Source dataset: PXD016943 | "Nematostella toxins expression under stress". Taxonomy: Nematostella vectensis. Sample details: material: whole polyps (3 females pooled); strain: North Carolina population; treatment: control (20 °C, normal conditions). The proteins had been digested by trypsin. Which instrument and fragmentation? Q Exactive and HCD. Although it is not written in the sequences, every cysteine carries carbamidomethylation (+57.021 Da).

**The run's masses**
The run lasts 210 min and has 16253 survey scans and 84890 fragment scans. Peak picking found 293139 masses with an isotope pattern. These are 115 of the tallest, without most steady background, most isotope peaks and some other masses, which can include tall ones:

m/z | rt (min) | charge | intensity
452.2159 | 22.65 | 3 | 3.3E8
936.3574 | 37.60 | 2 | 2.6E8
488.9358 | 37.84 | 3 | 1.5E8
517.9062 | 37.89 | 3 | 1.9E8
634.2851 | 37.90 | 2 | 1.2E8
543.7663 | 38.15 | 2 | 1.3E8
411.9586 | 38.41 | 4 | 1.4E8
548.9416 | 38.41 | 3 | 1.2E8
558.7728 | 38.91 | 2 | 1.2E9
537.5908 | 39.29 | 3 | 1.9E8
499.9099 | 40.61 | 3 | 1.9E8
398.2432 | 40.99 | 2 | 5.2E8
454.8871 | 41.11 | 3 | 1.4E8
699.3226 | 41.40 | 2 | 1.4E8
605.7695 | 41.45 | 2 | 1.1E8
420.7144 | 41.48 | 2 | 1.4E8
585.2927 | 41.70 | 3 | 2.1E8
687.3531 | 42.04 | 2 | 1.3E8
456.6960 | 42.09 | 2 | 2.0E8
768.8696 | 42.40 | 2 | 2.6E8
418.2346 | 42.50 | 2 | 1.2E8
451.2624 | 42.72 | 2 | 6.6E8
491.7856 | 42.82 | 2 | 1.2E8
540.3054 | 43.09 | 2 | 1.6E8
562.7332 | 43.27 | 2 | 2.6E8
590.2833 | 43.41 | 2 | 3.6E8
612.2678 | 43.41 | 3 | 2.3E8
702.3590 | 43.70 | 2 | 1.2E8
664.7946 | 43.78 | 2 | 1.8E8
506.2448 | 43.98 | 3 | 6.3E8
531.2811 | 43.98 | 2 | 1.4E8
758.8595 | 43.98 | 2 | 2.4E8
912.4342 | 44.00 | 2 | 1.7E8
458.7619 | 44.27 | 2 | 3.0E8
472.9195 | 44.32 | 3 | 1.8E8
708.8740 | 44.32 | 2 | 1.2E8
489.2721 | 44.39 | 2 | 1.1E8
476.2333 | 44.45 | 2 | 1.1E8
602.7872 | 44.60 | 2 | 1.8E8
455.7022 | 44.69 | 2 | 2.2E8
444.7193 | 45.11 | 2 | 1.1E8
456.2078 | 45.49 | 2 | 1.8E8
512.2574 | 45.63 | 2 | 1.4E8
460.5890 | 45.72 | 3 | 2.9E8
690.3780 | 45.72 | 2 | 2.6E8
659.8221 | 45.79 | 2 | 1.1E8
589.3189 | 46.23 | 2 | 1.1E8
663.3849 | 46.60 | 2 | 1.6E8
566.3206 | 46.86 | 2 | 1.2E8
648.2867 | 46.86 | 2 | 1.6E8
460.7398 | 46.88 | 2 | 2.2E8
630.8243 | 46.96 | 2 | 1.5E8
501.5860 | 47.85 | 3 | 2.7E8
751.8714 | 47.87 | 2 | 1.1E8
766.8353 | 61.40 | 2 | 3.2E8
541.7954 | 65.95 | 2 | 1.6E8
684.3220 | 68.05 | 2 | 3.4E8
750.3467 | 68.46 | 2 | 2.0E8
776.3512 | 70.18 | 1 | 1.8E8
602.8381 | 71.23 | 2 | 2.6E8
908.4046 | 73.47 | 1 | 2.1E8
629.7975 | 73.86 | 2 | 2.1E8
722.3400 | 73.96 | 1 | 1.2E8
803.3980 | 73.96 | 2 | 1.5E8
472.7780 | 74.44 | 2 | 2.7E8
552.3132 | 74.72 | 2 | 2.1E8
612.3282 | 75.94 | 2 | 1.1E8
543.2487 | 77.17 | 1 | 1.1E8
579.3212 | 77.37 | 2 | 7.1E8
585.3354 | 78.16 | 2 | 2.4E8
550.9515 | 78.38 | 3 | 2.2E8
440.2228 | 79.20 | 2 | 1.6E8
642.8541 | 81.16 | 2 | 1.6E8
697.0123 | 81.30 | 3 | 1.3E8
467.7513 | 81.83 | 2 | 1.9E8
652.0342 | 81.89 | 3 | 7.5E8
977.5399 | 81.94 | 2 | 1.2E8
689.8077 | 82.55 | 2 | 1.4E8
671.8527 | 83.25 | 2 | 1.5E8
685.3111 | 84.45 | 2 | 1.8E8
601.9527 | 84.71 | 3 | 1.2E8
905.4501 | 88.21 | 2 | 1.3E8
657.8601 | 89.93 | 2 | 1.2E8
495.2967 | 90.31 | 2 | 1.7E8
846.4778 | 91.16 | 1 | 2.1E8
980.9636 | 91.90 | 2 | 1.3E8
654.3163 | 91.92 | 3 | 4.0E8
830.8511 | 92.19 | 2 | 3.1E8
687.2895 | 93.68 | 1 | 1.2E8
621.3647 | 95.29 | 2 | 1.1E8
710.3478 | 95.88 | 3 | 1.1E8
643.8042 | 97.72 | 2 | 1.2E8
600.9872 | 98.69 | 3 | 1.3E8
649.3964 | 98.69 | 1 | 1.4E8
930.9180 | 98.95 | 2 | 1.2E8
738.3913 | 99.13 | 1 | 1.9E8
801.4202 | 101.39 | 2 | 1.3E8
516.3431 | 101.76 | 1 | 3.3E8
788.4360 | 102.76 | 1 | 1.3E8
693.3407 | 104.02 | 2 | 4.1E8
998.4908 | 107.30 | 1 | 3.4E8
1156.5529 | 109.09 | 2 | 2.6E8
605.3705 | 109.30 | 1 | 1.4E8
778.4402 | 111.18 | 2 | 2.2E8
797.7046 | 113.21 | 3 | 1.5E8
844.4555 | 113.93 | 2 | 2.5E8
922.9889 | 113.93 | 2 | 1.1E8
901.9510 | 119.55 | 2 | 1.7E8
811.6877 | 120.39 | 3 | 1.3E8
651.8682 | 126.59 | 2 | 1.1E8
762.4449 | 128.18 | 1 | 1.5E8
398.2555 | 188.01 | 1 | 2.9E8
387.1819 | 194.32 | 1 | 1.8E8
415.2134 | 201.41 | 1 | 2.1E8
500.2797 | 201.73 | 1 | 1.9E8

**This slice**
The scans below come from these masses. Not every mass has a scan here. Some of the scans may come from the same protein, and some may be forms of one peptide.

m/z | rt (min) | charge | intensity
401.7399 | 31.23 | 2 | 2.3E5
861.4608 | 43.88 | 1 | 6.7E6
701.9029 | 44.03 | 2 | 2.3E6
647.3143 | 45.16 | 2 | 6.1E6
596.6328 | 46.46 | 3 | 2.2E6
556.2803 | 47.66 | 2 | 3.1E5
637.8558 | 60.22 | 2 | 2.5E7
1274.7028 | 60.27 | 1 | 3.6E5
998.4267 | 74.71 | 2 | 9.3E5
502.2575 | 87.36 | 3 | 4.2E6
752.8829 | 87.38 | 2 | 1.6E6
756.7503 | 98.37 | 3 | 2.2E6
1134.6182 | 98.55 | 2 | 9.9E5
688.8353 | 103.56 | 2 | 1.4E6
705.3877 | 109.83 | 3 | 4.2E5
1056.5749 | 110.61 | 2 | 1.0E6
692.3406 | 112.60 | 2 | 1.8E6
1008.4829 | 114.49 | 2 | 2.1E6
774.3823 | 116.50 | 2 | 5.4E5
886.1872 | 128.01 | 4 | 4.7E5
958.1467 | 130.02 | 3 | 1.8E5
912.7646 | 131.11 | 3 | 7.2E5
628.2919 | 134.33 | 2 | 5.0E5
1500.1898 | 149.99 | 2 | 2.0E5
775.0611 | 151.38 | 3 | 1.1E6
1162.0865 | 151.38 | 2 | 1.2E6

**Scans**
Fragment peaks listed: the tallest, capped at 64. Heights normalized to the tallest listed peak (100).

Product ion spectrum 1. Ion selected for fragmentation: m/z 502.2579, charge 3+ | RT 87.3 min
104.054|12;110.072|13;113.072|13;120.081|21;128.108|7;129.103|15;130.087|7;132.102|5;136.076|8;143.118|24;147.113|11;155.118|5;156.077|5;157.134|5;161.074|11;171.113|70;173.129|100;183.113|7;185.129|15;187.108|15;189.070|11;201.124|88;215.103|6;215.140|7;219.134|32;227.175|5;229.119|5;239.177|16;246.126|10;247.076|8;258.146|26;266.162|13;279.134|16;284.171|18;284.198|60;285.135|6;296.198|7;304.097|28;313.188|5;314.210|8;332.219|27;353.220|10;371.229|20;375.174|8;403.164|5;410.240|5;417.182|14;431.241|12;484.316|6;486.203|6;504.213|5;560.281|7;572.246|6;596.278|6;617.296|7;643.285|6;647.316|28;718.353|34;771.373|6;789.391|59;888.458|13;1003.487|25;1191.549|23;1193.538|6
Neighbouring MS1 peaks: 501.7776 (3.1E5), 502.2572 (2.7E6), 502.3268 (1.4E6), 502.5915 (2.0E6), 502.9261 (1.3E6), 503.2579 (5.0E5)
Candidate: ISIGMDVAASEFHK - very high, 99%
Fragment annotation: 104.054 -> immonium M, 110.072 -> immonium H, 120.081 -> immonium F, 129.103 -> y1-18, 130.087 -> y1-17, 143.118 -> internal IG-28, 147.113 -> y1, 161.074 -> internal GM-28, 171.113 -> internal IG, 173.129 -> a2, 183.113 -> b2-18, 187.108 -> internal DV-28, 189.070 -> internal GM, 201.124 -> b2, 215.103 -> internal DV, 247.076 -> internal MD, 258.146 -> internal SIG, 266.162 -> y2-18, 284.171 -> y2, 285.135 -> internal FH, 296.198 -> b3-18, 304.097 -> internal GMD, 314.210 -> b3, 353.220 -> b4-18, 371.229 -> b4, 403.164 -> internal GMDV, 417.182 -> internal IGMD, 431.241 -> y3, 560.281 -> y4, 596.278 -> y11^2, 617.296 -> b6, 647.316 -> y5, 718.353 -> y6, 771.373 -> y7-18, 789.391 -> y7, 888.458 -> y8, 1003.487 -> y9, 1191.549 -> y11

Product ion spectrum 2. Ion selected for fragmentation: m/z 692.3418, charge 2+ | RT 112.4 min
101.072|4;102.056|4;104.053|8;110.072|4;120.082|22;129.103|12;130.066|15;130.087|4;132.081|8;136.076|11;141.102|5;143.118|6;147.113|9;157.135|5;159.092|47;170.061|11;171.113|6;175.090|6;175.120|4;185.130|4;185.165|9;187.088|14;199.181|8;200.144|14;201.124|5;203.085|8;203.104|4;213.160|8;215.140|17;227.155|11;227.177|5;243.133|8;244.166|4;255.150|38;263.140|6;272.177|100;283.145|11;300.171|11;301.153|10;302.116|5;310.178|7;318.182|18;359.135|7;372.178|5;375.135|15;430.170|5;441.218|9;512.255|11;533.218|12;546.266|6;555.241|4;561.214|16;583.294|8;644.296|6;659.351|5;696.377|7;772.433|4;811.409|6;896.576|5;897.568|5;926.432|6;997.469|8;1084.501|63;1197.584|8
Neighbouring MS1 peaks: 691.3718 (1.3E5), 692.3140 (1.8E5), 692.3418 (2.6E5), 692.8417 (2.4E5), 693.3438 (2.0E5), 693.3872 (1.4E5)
Candidate: WISADDLAAMYK - very high, 99%
Fragment annotation: 104.053 -> immonium M, 129.103 -> y1-18, 130.087 -> y1-17, 136.076 -> immonium Y, 147.113 -> y1, 157.135 -> internal LA-28, 159.092 -> immonium W, 175.090 -> internal AM-28, 185.130 -> internal LA, 201.124 -> internal IS, 203.085 -> internal AM, 272.177 -> a2, 300.171 -> b2, 310.178 -> y2, 441.218 -> y3, 512.255 -> y4, 583.294 -> y5, 696.377 -> y6, 811.409 -> y7, 926.432 -> y8, 997.469 -> y9, 1084.501 -> y10, 1197.584 -> y11

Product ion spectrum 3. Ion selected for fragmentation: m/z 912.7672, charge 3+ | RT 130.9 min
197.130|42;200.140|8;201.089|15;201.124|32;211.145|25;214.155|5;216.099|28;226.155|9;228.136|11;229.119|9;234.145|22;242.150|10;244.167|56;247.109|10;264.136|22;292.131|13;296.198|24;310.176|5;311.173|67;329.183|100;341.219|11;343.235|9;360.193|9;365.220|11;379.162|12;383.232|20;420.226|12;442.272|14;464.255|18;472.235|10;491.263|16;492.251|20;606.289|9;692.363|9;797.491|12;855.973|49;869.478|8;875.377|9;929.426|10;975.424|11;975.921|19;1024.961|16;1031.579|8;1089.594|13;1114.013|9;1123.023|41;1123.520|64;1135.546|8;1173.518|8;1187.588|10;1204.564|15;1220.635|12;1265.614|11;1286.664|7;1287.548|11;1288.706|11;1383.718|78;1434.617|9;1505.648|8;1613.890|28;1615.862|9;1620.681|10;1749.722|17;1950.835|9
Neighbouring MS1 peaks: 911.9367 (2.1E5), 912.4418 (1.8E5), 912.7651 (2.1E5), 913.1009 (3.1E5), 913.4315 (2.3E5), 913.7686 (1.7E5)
Candidate: ISQYPVVSIEDAFDQDHWDAWSK - very high, 99%
Fragment annotation: 197.130 -> internal PV, 201.124 -> b2, 216.099 -> internal SQ, 234.145 -> y2, 264.136 -> internal QY-28, 292.131 -> internal QY, 296.198 -> internal PVV, 311.173 -> b3-18, 329.183 -> b3, 360.193 -> internal YPV, 379.162 -> internal SQY, 383.232 -> internal PVVS, 420.226 -> y3, 464.255 -> a4, 491.263 -> y4, 492.251 -> b4, 606.289 -> y5, 875.377 -> y14^2, 929.426 -> y7, 975.424 -> y16^2, 975.921 -> y16^2+i, 1024.961 -> y17^2, 1114.013 -> y19-18^2, 1123.023 -> y19^2, 1123.520 -> b19^2, 1204.564 -> y20^2, 1287.548 -> y10, 1434.617 -> y11, 1505.648 -> y12, 1620.681 -> y13, 1749.722 -> y14

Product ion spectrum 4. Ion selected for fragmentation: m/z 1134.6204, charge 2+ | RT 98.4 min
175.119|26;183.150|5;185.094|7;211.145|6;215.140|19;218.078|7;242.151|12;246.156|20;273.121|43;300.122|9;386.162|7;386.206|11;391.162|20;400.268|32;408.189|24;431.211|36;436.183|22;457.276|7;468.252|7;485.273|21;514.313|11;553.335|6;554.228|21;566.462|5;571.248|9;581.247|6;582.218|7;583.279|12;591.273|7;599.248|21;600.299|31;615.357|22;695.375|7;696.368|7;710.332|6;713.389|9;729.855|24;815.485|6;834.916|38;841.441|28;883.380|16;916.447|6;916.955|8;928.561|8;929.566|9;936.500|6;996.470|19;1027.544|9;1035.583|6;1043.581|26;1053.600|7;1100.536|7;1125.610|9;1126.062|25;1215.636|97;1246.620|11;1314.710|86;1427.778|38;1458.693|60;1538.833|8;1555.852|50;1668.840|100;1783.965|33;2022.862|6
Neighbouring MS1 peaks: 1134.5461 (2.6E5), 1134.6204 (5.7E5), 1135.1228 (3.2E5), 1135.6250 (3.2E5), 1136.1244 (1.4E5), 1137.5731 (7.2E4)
Candidate: LTGNVDIQIVGDDLTVTNPKR - very high, 99%
Fragment annotation: 175.119 -> y1, 215.140 -> b2, 242.151 -> internal IQ, 273.121 -> internal TGN, 386.206 -> b4, 400.268 -> y3, 457.276 -> a5, 468.252 -> b5-17, 485.273 -> b5, 514.313 -> y4, 583.279 -> b6-17, 600.299 -> b6, 615.357 -> y5, 695.375 -> b7-18, 696.368 -> b7-17, 713.389 -> b7, 815.485 -> y7, 841.441 -> b8, 928.561 -> y8, 929.566 -> y8+i, 936.500 -> b9-18, 1027.544 -> y19^2, 1035.583 -> b10-18, 1043.581 -> y9, 1053.600 -> b10, 1125.610 -> precursor-18^2, 1215.636 -> y11, 1314.710 -> y12, 1427.778 -> y13, 1538.833 -> y14-17, 1555.852 -> y14, 1783.965 -> y16

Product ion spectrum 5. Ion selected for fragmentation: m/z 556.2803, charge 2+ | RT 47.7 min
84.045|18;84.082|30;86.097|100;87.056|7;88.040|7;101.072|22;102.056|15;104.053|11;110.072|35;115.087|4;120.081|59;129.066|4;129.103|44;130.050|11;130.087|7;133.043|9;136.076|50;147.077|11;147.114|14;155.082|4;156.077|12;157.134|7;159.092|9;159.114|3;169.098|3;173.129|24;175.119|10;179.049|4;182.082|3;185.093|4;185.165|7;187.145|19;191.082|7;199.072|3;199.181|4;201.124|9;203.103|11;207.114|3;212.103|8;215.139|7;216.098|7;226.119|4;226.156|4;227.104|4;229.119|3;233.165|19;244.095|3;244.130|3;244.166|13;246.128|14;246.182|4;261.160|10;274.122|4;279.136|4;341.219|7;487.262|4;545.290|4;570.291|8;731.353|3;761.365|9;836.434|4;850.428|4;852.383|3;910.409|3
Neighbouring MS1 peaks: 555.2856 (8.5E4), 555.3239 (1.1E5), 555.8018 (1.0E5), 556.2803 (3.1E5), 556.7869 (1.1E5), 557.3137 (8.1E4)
Candidate: unidentified

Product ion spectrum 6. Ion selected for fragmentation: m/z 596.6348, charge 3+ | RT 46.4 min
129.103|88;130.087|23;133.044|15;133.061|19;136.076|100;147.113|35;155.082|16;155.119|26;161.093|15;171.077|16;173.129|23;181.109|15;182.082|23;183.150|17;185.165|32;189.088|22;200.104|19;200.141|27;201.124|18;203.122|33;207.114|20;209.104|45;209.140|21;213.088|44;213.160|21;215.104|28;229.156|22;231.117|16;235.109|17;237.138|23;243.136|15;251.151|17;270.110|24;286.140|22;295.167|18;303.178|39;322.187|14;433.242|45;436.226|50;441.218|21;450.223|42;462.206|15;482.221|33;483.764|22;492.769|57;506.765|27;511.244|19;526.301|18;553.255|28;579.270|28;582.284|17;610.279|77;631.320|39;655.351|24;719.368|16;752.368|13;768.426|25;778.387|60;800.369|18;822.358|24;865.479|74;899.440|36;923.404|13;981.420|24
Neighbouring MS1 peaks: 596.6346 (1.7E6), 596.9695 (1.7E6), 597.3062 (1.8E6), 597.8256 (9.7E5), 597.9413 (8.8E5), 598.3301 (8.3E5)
Candidate: HALCAGPDTPIEHLEK - very high, 99%
Fragment annotation: 129.103 -> y1-18, 130.087 -> y1-17, 133.044 -> immonium C(cam), 147.113 -> y1, 181.109 -> a2, 209.104 -> b2, 270.110 -> internal GPD, 322.187 -> b3, 433.242 -> y7^2, 462.206 -> b9^2, 482.221 -> b4, 483.764 -> y8^2, 526.301 -> y4, 553.255 -> b5, 582.284 -> a6, 610.279 -> b6, 655.351 -> y5, 768.426 -> y6, 822.358 -> b8, 865.479 -> y7, 923.404 -> b9

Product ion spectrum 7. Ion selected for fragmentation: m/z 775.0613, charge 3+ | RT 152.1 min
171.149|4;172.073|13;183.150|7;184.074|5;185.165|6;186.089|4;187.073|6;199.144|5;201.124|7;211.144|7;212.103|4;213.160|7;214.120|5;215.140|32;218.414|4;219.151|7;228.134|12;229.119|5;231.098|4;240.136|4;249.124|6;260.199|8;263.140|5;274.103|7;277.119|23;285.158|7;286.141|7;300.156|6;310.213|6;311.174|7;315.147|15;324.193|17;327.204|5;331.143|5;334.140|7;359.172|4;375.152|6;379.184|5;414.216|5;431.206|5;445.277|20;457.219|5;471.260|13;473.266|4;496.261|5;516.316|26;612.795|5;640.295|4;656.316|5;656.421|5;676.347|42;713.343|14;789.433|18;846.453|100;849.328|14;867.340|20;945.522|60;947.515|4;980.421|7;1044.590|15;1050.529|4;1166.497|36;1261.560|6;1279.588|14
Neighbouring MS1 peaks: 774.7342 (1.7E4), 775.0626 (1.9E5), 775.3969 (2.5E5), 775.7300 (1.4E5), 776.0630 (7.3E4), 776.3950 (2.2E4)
Candidate: SGETEDTFIADLVVGLCAGQIK - very high, 99%
Fragment annotation: 171.149 -> internal VV-28, 185.165 -> internal LV-28, 186.089 -> internal GQ, 187.073 -> internal GE, 199.144 -> internal VV, 201.124 -> internal DL-28, 213.160 -> internal LV, 229.119 -> internal DL, 231.098 -> internal ET, 249.124 -> internal TF, 260.199 -> y2, 274.103 -> b3, 300.156 -> internal IAD, 331.143 -> internal GLC, 375.152 -> b4, 445.277 -> y4, 473.266 -> y9^2, 516.316 -> y5, 676.347 -> y6, 789.433 -> y7, 846.453 -> y8, 849.328 -> b8-18, 867.340 -> b8, 945.522 -> y9, 980.421 -> b9, 1044.590 -> y10, 1166.497 -> b11, 1261.560 -> b12-18, 1279.588 -> b12

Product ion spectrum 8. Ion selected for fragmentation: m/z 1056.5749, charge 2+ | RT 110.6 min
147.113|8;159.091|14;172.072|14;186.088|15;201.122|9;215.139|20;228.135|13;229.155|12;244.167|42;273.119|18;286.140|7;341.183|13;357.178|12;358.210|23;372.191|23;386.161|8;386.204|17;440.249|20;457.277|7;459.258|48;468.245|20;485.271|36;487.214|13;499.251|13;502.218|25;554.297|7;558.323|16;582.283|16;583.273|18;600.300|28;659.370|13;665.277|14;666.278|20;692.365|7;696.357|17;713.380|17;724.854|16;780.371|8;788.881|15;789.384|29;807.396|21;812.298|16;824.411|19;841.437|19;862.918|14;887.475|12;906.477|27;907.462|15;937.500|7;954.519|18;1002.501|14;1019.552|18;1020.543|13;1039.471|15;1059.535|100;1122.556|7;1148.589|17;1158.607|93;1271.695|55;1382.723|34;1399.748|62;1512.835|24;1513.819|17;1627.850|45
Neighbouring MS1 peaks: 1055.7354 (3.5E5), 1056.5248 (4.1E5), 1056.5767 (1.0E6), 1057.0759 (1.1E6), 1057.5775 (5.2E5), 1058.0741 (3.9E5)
Relative to scan 4, the neutral mass is about 156.09 Da lighter. Recurring here: that scan's b2, b4, b5, b6, b7 and b8. Moved by the same mass: scan 4's y5 to 459.258 (y4 here), y9 to 887.475 (y8 here), y11 to 1059.535 (y10 here), y12 to 1158.607 (y11 here), y13 to 1271.695 (y12 here).
Candidate: LTGNVDIQIVGDDLTVTNPK - very high, 99%
Fragment annotation: 147.113 -> y1, 172.072 -> internal GN, 201.122 -> internal TV, 215.139 -> b2, 244.167 -> y2, 273.119 -> internal TGN, 341.183 -> y3-17, 357.178 -> internal DIQ, 358.210 -> y3, 372.191 -> internal TGNV, 386.204 -> b4, 457.277 -> a5, 459.258 -> y4, 468.245 -> b5-17, 485.271 -> b5, 558.323 -> y5, 582.283 -> b6-18, 583.273 -> b6-17, 600.300 -> b6, 659.370 -> y6, 696.357 -> b7-17, 713.380 -> b7, 824.411 -> b8-17, 841.437 -> b8, 887.475 -> y8, 937.500 -> b9-17, 954.519 -> b9, 1002.501 -> y9, 1059.535 -> y10, 1158.607 -> y11, 1271.695 -> y12, 1382.723 -> y13-17, 1399.748 -> y13, 1512.835 -> y14, 1627.850 -> y15

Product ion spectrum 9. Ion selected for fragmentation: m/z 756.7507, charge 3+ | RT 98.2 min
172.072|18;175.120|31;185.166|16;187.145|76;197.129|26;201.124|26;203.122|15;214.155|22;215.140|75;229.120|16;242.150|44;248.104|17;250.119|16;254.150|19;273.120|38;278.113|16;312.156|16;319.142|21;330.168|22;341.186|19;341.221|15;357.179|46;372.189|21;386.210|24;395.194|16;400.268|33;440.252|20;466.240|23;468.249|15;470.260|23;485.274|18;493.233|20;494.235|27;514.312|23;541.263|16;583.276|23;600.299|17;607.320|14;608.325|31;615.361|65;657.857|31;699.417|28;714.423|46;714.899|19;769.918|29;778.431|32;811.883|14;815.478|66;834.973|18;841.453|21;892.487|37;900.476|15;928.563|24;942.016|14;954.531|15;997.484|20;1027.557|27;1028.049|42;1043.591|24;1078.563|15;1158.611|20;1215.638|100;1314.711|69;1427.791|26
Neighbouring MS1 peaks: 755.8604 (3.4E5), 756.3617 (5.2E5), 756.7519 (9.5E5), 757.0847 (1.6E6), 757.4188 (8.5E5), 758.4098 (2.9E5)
Same neutral mass as scan 4, in a different charge state and at about the same time. Recurring here: that scan's y5, y7, y8, y9, y11, y12, y13 and y19^2.
Candidate: LTGNVDIQIVGDDLTVTNPKR - very high, 99%
Fragment annotation: 172.072 -> internal GN, 175.120 -> y1, 187.145 -> a2, 197.129 -> b2-18, 201.124 -> internal TV, 214.155 -> internal IQ-28, 215.140 -> b2, 229.120 -> internal DI, 242.150 -> internal IQ, 254.150 -> b3-18, 273.120 -> internal TGN, 312.156 -> internal DLT-18, 330.168 -> internal DLT, 341.221 -> internal QIV, 357.179 -> internal DIQ, 372.189 -> internal TGNV, 386.210 -> b4, 400.268 -> y3, 468.249 -> b5-17, 470.260 -> internal DIQI, 485.274 -> b5, 514.312 -> y4, 583.276 -> b6-17, 600.299 -> b6, 608.325 -> y11^2, 615.361 -> y5, 657.857 -> y12^2, 714.423 -> y6, 769.918 -> y14-17^2, 778.431 -> y14^2, 815.478 -> y7, 834.973 -> y15^2, 841.453 -> b8, 892.487 -> y16^2, 928.563 -> y8, 942.016 -> y17^2, 954.531 -> b9, 1027.557 -> y19^2, 1043.591 -> y9, 1158.611 -> y10, 1215.638 -> y11, 1314.711 -> y12, 1427.791 -> y13

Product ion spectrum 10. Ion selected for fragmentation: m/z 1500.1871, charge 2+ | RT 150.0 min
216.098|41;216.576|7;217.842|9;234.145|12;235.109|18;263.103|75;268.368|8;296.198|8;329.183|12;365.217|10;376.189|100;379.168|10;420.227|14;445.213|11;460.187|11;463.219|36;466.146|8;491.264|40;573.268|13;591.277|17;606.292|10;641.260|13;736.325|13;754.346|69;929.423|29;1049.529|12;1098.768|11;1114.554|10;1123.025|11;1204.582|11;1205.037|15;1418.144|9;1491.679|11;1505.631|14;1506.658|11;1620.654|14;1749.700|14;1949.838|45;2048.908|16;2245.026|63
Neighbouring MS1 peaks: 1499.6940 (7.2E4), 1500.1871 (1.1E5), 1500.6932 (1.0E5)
Candidate: DFISQYPVVSIEDAFDQDHWDAWSK isolated at M+1 - very high, 99%
Fragment annotation: 216.098 -> internal SQ, 234.145 -> y2, 235.109 -> a2, 263.103 -> b2, 296.198 -> internal PVV, 329.183 -> internal ISQ, 376.189 -> b3, 420.227 -> y3, 445.213 -> b4-18, 460.187 -> internal DAWS, 463.219 -> b4, 491.264 -> y4, 573.268 -> b5-18, 591.277 -> b5, 606.292 -> y5, 736.325 -> b6-18, 754.346 -> b6, 929.423 -> y7, 1049.529 -> b9, 1123.025 -> y19^2, 1505.631 -> y12, 1620.654 -> y13, 1749.700 -> y14, 1949.838 -> y16, 2048.908 -> y17, 2245.026 -> y19

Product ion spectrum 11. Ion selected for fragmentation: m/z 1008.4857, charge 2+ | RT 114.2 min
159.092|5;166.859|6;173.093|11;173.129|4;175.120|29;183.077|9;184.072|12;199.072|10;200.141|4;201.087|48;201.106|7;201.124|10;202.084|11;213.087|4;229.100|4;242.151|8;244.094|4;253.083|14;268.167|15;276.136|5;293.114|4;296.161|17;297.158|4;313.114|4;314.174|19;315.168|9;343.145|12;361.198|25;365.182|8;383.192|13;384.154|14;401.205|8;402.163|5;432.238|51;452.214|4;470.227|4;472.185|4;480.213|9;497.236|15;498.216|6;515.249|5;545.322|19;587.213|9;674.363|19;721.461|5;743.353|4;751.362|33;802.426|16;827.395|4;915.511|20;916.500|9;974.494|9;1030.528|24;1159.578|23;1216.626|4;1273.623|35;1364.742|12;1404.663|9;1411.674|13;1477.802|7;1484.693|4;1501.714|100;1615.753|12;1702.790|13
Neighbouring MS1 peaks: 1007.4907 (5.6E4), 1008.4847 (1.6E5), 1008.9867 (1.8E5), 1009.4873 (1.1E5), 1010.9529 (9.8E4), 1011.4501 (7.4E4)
Candidate: EAISNPMNEDLQEIAWR - very high, 99%
Fragment annotation: 159.092 -> immonium W, 173.093 -> a2, 173.129 -> internal IS-28, 175.120 -> y1, 183.077 -> b2-18, 184.072 -> internal SN-18, 201.087 -> b2, 201.106 -> internal PM-28, 201.124 -> internal IS, 202.084 -> internal SN, 229.100 -> internal PM, 242.151 -> internal LQ, 244.094 -> internal NE, 296.161 -> b3-18, 297.158 -> internal ISN-18, 314.174 -> b3, 315.168 -> internal ISN, 343.145 -> internal NPM, 361.198 -> y2, 383.192 -> b4-18, 401.205 -> b4, 432.238 -> y3, 472.185 -> internal PMNE, 497.236 -> b5-18, 498.216 -> b5-17, 515.249 -> b5, 545.322 -> y4, 587.213 -> internal PMNED, 674.363 -> y5, 751.362 -> y12^2, 802.426 -> y6, 915.511 -> y7, 1030.528 -> y8, 1159.578 -> y9, 1273.623 -> y10, 1404.663 -> y11, 1484.693 -> y12-17, 1501.714 -> y12, 1615.753 -> y13, 1702.790 -> y14

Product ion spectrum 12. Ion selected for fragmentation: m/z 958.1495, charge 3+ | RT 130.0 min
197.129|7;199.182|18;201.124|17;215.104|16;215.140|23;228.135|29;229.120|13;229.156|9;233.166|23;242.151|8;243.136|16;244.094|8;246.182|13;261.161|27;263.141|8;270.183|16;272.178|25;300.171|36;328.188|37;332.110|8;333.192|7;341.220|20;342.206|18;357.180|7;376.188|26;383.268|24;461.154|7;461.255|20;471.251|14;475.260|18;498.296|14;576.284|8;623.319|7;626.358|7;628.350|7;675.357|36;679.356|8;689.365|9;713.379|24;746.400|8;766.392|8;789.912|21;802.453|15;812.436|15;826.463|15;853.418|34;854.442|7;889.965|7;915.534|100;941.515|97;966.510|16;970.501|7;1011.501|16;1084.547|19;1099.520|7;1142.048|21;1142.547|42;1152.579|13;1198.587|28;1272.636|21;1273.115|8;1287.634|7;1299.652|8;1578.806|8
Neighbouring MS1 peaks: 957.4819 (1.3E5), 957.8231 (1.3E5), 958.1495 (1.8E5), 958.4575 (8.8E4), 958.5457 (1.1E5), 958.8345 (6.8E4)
Candidate: VDIFLDFENAQPTETEREVYEVVK isolated at M+2 - high, 90%
Fragment annotation: 215.104 -> b2, 229.156 -> y2-17, 246.182 -> y2, 328.188 -> b3, 475.260 -> b4, 789.912 -> y13^2, 1142.048 -> y19^2, 1142.547 -> y19^2+i, 1198.587 -> y20^2, 1578.806 -> y13

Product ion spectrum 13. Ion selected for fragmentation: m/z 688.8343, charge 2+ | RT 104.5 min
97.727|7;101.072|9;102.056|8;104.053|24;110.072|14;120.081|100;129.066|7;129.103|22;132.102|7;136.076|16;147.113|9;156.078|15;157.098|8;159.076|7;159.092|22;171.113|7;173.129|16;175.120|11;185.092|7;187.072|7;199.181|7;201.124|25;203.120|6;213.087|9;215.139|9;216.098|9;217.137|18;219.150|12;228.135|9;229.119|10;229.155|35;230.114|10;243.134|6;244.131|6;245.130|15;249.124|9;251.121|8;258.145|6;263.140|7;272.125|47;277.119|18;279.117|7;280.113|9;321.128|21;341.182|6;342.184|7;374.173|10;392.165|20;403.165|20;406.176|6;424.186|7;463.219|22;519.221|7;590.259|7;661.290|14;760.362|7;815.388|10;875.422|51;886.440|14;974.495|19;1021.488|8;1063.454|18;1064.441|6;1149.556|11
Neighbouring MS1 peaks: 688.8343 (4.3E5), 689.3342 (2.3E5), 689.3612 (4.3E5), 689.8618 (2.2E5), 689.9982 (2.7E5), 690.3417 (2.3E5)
Relative to scan 1, the neutral mass is about 128.10 Da lighter. Recurring here: that scan's b2. Moved by the same mass: scan 1's y2 to 156.078 (y1 here), y5 to 519.221 (y4 here), y6 to 590.259 (y5 here), y7 to 661.290 (y6 here), y8 to 760.362 (y7 here).
Candidate: ISIGMDVAASEFH - high, 95%
Fragment annotation: 102.056 -> immonium E, 104.053 -> immonium M, 110.072 -> immonium H, 120.081 -> immonium F, 156.078 -> y1, 173.129 -> a2, 201.124 -> b2, 230.114 -> internal AAS, 258.145 -> internal SIG, 403.165 -> internal GMDV, 519.221 -> y4, 590.259 -> y5, 661.290 -> y6, 760.362 -> y7, 1063.454 -> y10

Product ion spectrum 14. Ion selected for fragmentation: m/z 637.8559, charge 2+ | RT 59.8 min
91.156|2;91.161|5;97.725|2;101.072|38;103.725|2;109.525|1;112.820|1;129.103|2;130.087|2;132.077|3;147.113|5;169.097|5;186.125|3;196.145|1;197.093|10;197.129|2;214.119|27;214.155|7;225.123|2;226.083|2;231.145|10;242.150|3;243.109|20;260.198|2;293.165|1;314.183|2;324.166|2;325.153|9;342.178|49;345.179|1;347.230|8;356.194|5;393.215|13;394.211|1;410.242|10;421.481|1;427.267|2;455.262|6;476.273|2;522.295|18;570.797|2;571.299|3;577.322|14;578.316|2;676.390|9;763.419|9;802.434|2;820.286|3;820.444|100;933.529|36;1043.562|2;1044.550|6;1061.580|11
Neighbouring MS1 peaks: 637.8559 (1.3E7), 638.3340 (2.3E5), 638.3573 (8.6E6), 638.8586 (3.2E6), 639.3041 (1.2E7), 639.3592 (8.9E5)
Candidate: VNQIGSVTESIK - very high, 99%
Fragment annotation: 101.072 -> immonium Q, 129.103 -> y1-18, 130.087 -> y1-17, 147.113 -> y1, 186.125 -> a2, 197.093 -> b2-17, 214.119 -> b2, 214.155 -> internal QI-28, 242.150 -> internal QI, 243.109 -> internal NQ, 260.198 -> y2, 314.183 -> a3, 324.166 -> b3-18, 325.153 -> b3-17, 342.178 -> b3, 345.179 -> internal GSVT, 347.230 -> y3, 356.194 -> internal NQI, 427.267 -> a4, 455.262 -> b4, 476.273 -> y4, 522.295 -> y10-18^2, 577.322 -> y5, 676.390 -> y6, 763.419 -> y7, 802.434 -> y8-18, 820.444 -> y8, 933.529 -> y9, 1061.580 -> y10

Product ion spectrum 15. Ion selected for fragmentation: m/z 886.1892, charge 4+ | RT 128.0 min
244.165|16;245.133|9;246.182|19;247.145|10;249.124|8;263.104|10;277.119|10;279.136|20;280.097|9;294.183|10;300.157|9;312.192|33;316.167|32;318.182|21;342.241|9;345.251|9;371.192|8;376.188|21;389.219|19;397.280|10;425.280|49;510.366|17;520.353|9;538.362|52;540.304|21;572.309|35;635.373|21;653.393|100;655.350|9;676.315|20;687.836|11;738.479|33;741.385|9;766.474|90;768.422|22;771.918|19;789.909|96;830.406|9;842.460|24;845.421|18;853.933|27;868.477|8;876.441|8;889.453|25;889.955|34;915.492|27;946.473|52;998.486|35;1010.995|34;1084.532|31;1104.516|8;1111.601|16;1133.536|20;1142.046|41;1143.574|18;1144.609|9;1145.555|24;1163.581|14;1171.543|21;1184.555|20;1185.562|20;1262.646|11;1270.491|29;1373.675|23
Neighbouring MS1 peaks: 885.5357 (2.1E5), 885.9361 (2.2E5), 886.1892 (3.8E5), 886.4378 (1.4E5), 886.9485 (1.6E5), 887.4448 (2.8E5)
Candidate: DDPGTGKVDIFLDFENAQPTETEREVYEVVK isolated at M+1 - high, 90%
Fragment annotation: 246.182 -> y2, 345.251 -> y3, 376.188 -> internal DIF, 741.385 -> y12^2, 789.909 -> y13^2, 845.421 -> y14-17^2, 853.933 -> y14^2, 889.453 -> y15^2, 889.955 -> y15^2+i, 946.473 -> y16^2, 998.486 -> b10, 1010.995 -> y17^2, 1084.532 -> y18^2, 1133.536 -> y19-17^2, 1142.046 -> y19^2, 1145.555 -> b11, 1373.675 -> b13

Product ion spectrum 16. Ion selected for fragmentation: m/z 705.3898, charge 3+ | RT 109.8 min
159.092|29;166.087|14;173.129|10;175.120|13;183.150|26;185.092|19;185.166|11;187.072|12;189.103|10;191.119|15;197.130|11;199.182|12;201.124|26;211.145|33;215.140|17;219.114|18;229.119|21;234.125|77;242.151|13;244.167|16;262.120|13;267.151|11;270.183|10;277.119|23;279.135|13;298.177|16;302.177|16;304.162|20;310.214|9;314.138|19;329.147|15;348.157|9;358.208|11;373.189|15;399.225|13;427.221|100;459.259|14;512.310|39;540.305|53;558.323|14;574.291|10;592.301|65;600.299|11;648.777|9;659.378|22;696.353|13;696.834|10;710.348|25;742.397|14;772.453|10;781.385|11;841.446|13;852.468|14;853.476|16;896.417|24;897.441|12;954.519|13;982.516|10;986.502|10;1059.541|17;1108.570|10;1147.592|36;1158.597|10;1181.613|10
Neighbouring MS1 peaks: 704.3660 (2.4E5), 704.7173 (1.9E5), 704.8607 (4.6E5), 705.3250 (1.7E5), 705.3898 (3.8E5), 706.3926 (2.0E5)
Candidate: LTGNVDIQIVGDDLTVTNPK isolated at M+2 - high, 90%
Fragment annotation: 197.130 -> b2-18, 215.140 -> b2, 244.167 -> y2, 358.208 -> y3, 459.259 -> y4, 540.305 -> y5-18, 558.323 -> y5, 600.299 -> b6, 659.378 -> y6, 696.353 -> b7-17, 772.453 -> y7, 841.446 -> b8, 954.519 -> b9, 1059.541 -> y10, 1158.597 -> y11

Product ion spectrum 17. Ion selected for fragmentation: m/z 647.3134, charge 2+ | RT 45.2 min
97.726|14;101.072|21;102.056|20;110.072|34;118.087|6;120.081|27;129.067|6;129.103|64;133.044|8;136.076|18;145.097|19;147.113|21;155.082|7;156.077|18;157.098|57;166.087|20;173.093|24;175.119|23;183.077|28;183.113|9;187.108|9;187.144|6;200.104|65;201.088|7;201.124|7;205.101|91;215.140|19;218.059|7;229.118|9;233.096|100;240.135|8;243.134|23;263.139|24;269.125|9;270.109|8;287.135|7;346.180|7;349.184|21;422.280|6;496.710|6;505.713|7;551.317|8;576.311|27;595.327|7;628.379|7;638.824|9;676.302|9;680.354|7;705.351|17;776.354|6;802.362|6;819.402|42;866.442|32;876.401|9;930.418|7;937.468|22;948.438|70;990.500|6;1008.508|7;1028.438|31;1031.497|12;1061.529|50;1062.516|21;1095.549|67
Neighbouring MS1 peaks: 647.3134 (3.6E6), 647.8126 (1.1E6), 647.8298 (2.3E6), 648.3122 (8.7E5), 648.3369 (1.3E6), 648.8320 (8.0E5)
Candidate: TMIENENISSR - very high, 99%
Fragment annotation: 102.056 -> immonium E, 175.119 -> y1, 205.101 -> a2, 233.096 -> b2, 346.180 -> b3, 349.184 -> y3, 576.311 -> y5, 705.351 -> y6, 819.402 -> y7, 948.438 -> y8, 1061.529 -> y9

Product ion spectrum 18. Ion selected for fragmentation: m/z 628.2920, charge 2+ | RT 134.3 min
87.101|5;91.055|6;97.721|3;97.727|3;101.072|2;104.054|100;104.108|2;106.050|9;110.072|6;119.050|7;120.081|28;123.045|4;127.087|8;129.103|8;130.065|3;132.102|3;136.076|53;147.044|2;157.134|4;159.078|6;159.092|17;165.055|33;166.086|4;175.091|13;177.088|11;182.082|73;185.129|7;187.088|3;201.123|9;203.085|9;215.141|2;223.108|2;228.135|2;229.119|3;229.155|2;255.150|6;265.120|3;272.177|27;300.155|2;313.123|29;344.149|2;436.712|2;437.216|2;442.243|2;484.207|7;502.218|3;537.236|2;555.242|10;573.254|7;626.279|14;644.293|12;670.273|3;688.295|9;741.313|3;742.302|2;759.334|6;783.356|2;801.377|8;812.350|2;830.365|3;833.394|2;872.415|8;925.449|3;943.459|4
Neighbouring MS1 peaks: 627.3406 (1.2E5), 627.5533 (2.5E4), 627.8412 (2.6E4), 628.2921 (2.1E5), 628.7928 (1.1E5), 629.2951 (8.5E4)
Candidate: WISADDLAAMY - very high, 99%
Fragment annotation: 104.054 -> immonium M, 136.076 -> immonium Y, 157.134 -> internal LA-28, 159.078 -> internal SA, 159.092 -> immonium W, 175.091 -> internal AM-28, 182.082 -> y1, 185.129 -> internal LA, 201.123 -> internal IS, 203.085 -> internal AM, 229.119 -> internal DL, 272.177 -> a2, 300.155 -> internal DLA, 313.123 -> y2, 344.149 -> internal DDL, 688.295 -> b6, 801.377 -> b7, 872.415 -> b8, 925.449 -> b9-18, 943.459 -> b9

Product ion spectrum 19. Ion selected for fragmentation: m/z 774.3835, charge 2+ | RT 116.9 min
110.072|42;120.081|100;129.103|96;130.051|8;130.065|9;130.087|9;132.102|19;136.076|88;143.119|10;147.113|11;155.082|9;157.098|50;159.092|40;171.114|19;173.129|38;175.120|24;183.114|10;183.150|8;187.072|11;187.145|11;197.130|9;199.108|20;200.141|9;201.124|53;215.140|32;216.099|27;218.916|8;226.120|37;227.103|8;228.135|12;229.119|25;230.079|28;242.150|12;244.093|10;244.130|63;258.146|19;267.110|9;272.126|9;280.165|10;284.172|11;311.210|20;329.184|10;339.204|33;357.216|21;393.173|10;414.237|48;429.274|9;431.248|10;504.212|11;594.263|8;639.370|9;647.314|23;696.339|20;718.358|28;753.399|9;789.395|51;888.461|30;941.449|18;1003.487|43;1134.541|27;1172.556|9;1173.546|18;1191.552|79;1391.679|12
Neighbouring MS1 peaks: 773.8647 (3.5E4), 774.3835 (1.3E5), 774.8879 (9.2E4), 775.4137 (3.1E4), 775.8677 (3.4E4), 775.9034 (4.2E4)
Compared with scan 1, the neutral mass is about 43.00 Da heavier. The peaks in common include scan 1's y2, y3, y5, y6, y7, y8, y9 and y11. Shifted by that mass: scan 1's b2 to 244.130, b3 to 357.216, b4 to 414.237.
Candidate: [Carbamyl]-ISIGMDVAASEFHK - high, 90%
Fragment annotation: 110.072 -> immonium H, 120.081 -> immonium F, 129.103 -> a1, 130.087 -> y1-17, 143.119 -> internal IG-28, 147.113 -> y1, 157.098 -> b1, 171.114 -> internal IG, 173.129 -> internal SI-28, 183.114 -> internal SI-18, 201.124 -> internal SI, 226.120 -> b2-18, 242.150 -> internal VAA, 244.130 -> b2, 258.146 -> internal SIG, 284.172 -> y2, 329.184 -> internal VAAS, 339.204 -> b3-18, 357.216 -> b3, 414.237 -> b4, 431.248 -> y3, 647.314 -> y5, 696.339 -> y13^2, 718.358 -> y6, 789.395 -> y7, 888.461 -> y8, 1003.487 -> y9, 1134.541 -> y10, 1173.546 -> y11-18, 1191.552 -> y11, 1391.679 -> y13

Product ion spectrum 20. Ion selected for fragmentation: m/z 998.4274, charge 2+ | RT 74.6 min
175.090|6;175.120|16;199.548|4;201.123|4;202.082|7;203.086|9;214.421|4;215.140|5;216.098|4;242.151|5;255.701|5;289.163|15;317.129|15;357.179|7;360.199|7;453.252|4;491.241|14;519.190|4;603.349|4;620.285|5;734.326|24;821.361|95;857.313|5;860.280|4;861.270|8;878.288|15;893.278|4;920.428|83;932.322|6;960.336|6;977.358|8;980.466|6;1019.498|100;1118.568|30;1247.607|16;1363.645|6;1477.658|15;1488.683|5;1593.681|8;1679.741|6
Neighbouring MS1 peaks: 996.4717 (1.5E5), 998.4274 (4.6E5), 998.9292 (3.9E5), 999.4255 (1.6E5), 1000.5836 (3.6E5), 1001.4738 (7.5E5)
Candidate: MANSDDDEVVVSNEMANR - very high, 99%
Fragment annotation: 175.090 -> a2, 175.120 -> y1, 202.082 -> internal NS, 203.086 -> b2, 289.163 -> y2, 317.129 -> b3, 360.199 -> y3, 491.241 -> y4, 519.190 -> b5, 620.285 -> y5, 734.326 -> y6, 821.361 -> y7, 860.280 -> b8-18, 861.270 -> b8-17, 878.288 -> b8, 920.428 -> y8, 960.336 -> b9-17, 977.358 -> b9, 1019.498 -> y9, 1118.568 -> y10, 1247.607 -> y11, 1477.658 -> y13, 1679.741 -> y15

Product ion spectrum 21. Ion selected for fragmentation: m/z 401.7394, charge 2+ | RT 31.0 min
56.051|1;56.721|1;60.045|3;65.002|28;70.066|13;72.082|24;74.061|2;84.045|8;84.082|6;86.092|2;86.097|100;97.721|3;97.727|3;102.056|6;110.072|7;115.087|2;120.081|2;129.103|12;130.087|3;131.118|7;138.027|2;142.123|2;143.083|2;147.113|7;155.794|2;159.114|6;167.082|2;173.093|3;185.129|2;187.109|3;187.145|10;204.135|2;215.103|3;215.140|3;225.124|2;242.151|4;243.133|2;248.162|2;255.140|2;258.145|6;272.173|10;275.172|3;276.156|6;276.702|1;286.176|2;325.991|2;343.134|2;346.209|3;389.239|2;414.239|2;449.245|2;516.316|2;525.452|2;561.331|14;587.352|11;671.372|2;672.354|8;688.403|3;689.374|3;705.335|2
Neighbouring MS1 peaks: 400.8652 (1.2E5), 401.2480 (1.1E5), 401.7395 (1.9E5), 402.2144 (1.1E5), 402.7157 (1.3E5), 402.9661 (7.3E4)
Candidate: IQTAIEK - very high, 98%
Fragment annotation: 74.061 -> immonium T, 84.045 -> immonium E-18, 84.082 -> immonium K-17, 86.097 -> immonium L/I, 102.056 -> immonium E, 129.103 -> y1-18, 130.087 -> y1-17, 147.113 -> y1, 173.093 -> internal TA, 185.129 -> internal AI, 215.140 -> internal IE-28, 225.124 -> b2-17, 242.151 -> b2, 243.133 -> internal IE, 258.145 -> y2-18, 276.156 -> y2, 286.176 -> internal TAI, 389.239 -> y3, 414.239 -> b4, 561.331 -> y5, 671.372 -> y6-18, 672.354 -> y6-17, 689.374 -> y6

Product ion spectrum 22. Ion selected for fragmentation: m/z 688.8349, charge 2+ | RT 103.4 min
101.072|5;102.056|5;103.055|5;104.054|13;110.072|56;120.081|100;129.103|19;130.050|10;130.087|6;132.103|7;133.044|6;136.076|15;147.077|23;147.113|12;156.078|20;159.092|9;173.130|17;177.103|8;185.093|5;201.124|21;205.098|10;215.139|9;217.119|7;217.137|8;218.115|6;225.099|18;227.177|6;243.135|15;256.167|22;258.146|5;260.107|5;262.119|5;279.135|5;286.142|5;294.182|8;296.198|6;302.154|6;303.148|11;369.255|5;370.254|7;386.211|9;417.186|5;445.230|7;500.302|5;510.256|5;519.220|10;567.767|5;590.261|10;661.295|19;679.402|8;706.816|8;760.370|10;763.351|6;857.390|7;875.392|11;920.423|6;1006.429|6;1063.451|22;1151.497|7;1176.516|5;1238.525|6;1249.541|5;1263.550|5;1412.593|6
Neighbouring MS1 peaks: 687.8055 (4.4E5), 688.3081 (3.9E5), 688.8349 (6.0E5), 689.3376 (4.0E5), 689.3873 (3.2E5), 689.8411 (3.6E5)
The same precursor as scan 13. The peaks in common include that scan's b2, y1, y4, y5, y6, y7 and y10.
Candidate: ISIGMDVAASEFH - very high, 99%
Fragment annotation: 102.056 -> immonium E, 104.054 -> immonium M, 110.072 -> immonium H, 120.081 -> immonium F, 156.078 -> y1, 173.130 -> a2, 201.124 -> b2, 258.146 -> internal SIG, 286.142 -> internal DVA, 296.198 -> b3-18, 302.154 -> internal IGM, 303.148 -> y2, 519.220 -> y4, 590.261 -> y5, 661.295 -> y6, 760.370 -> y7, 857.390 -> y8-18, 875.392 -> y8, 1006.429 -> y9, 1063.451 -> y10, 1176.516 -> y11, 1263.550 -> y12

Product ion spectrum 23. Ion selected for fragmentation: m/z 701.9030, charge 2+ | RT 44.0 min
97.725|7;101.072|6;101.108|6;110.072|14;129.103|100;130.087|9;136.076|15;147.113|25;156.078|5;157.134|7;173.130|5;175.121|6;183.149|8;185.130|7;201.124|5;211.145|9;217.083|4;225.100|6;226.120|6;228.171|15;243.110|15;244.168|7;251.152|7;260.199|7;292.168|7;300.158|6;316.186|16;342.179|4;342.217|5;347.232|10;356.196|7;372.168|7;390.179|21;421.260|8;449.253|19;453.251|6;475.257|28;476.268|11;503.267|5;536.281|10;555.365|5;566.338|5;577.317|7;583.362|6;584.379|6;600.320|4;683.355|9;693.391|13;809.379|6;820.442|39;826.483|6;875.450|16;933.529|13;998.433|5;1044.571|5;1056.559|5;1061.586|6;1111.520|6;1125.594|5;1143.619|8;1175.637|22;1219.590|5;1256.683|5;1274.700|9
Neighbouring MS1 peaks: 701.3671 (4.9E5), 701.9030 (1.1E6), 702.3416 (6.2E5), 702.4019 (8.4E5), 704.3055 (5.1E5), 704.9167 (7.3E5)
Relative to scan 14, this peptide measures about 128.09 Da heavier. Recurring here: scan 14's y1, y2, y3, y4, y5, y8, y9 and y10. Moved by the same mass: that scan's b2 to 342.217 (b3 here), b4 to 583.362 (b5 here).
Candidate: KVNQIGSVTESIK - very high, 99%
Fragment annotation: 101.072 -> immonium Q, 101.108 -> a1, 129.103 -> y1-18, 130.087 -> y1-17, 147.113 -> y1, 211.145 -> b2-17, 228.171 -> b2, 260.199 -> y2, 342.179 -> internal VNQ, 342.217 -> b3, 347.232 -> y3, 356.196 -> internal NQI, 453.251 -> b4-17, 476.268 -> y4, 555.365 -> a5, 566.338 -> b5-17, 577.317 -> y5, 583.362 -> b5, 693.391 -> precursor-17^2, 820.442 -> y8, 826.483 -> b8, 933.529 -> y9, 1044.571 -> y10-17, 1056.559 -> b10, 1061.586 -> y10, 1125.594 -> b11-18, 1143.619 -> b11, 1175.637 -> y11, 1256.683 -> b12, 1274.700 -> y12

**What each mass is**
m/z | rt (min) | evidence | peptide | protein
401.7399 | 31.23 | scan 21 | IQTAIEK | Enolase (A7S5Z0)
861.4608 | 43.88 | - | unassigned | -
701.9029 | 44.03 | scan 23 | KVNQIGSVTESIK | Enolase (A7S5Z0)
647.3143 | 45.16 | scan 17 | TMIENENISSR | CYRIA/CYRIB Rac1 binding domain-containing protein (A7SA43)
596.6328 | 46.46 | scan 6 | HALCAGPDTPIEHLEK | CYRIA/CYRIB Rac1 binding domain-containing protein (A7SA43)
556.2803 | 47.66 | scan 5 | unassigned | -
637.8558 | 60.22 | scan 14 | VNQIGSVTESIK | Enolase (A7S5Z0)
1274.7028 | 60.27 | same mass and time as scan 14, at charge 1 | VNQIGSVTESIK | Enolase (A7S5Z0)
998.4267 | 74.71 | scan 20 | MANSDDDEVVVSNEMANR | CYRIA/CYRIB Rac1 binding domain-containing protein (A7SA43)
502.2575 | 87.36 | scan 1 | ISIGMDVAASEFHK | Enolase (A7S5Z0)
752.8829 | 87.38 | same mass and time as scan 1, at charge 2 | ISIGMDVAASEFHK | Enolase (A7S5Z0)
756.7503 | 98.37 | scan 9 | LTGNVDIQIVGDDLTVTNPKR | Enolase (A7S5Z0)
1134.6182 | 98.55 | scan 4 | LTGNVDIQIVGDDLTVTNPKR | Enolase (A7S5Z0)
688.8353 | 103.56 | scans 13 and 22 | ISIGMDVAASEFH | Enolase (A7S5Z0)
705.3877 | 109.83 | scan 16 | LTGNVDIQIVGDDLTVTNPK isolated at M+2 | Enolase (A7S5Z0)
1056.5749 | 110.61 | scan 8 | LTGNVDIQIVGDDLTVTNPK | Enolase (A7S5Z0)
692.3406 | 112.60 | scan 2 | WISADDLAAMYK | Enolase (A7S5Z0)
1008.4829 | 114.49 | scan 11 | EAISNPMNEDLQEIAWR | CYRIA/CYRIB Rac1 binding domain-containing protein (A7SA43)
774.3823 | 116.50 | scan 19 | [Carbamyl]-ISIGMDVAASEFHK | Enolase (A7S5Z0)
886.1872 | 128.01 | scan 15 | DDPGTGKVDIFLDFENAQPTETEREVYEVVK isolated at M+1 | CYRIA/CYRIB Rac1 binding domain-containing protein (A7SA43)
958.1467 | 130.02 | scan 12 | VDIFLDFENAQPTETEREVYEVVK isolated at M+2 | CYRIA/CYRIB Rac1 binding domain-containing protein (A7SA43)
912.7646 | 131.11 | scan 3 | ISQYPVVSIEDAFDQDHWDAWSK | Enolase (A7S5Z0)
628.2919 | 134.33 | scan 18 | WISADDLAAMY | Enolase (A7S5Z0)
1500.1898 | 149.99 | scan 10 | DFISQYPVVSIEDAFDQDHWDAWSK isolated at M+1 | Enolase (A7S5Z0)
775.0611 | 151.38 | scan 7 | SGETEDTFIADLVVGLCAGQIK | Enolase (A7S5Z0)
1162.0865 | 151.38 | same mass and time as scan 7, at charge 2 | SGETEDTFIADLVVGLCAGQIK | Enolase (A7S5Z0)

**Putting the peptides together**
- Scans 1, 2, 3, 4, 7, 8, 9, 10, 13, 14, 16, 18, 19, 21, 22 and 23: 12 peptides of Enolase (NEMVEDRAFT_v1g229475, A7S5Z0). These scans cover residues 240-253, 271-335, 344-356 and 374-395 of its 434 residues.
- Scans 6, 11, 12, 15, 17 and 20: 6 peptides of CYRIA/CYRIB Rac1 binding domain-containing protein (NEMVEDRAFT_v1g237060, A7SA43). These scans cover residues 11-41, 66-82, 110-125, 169-186 and 233-243 of its 325 residues.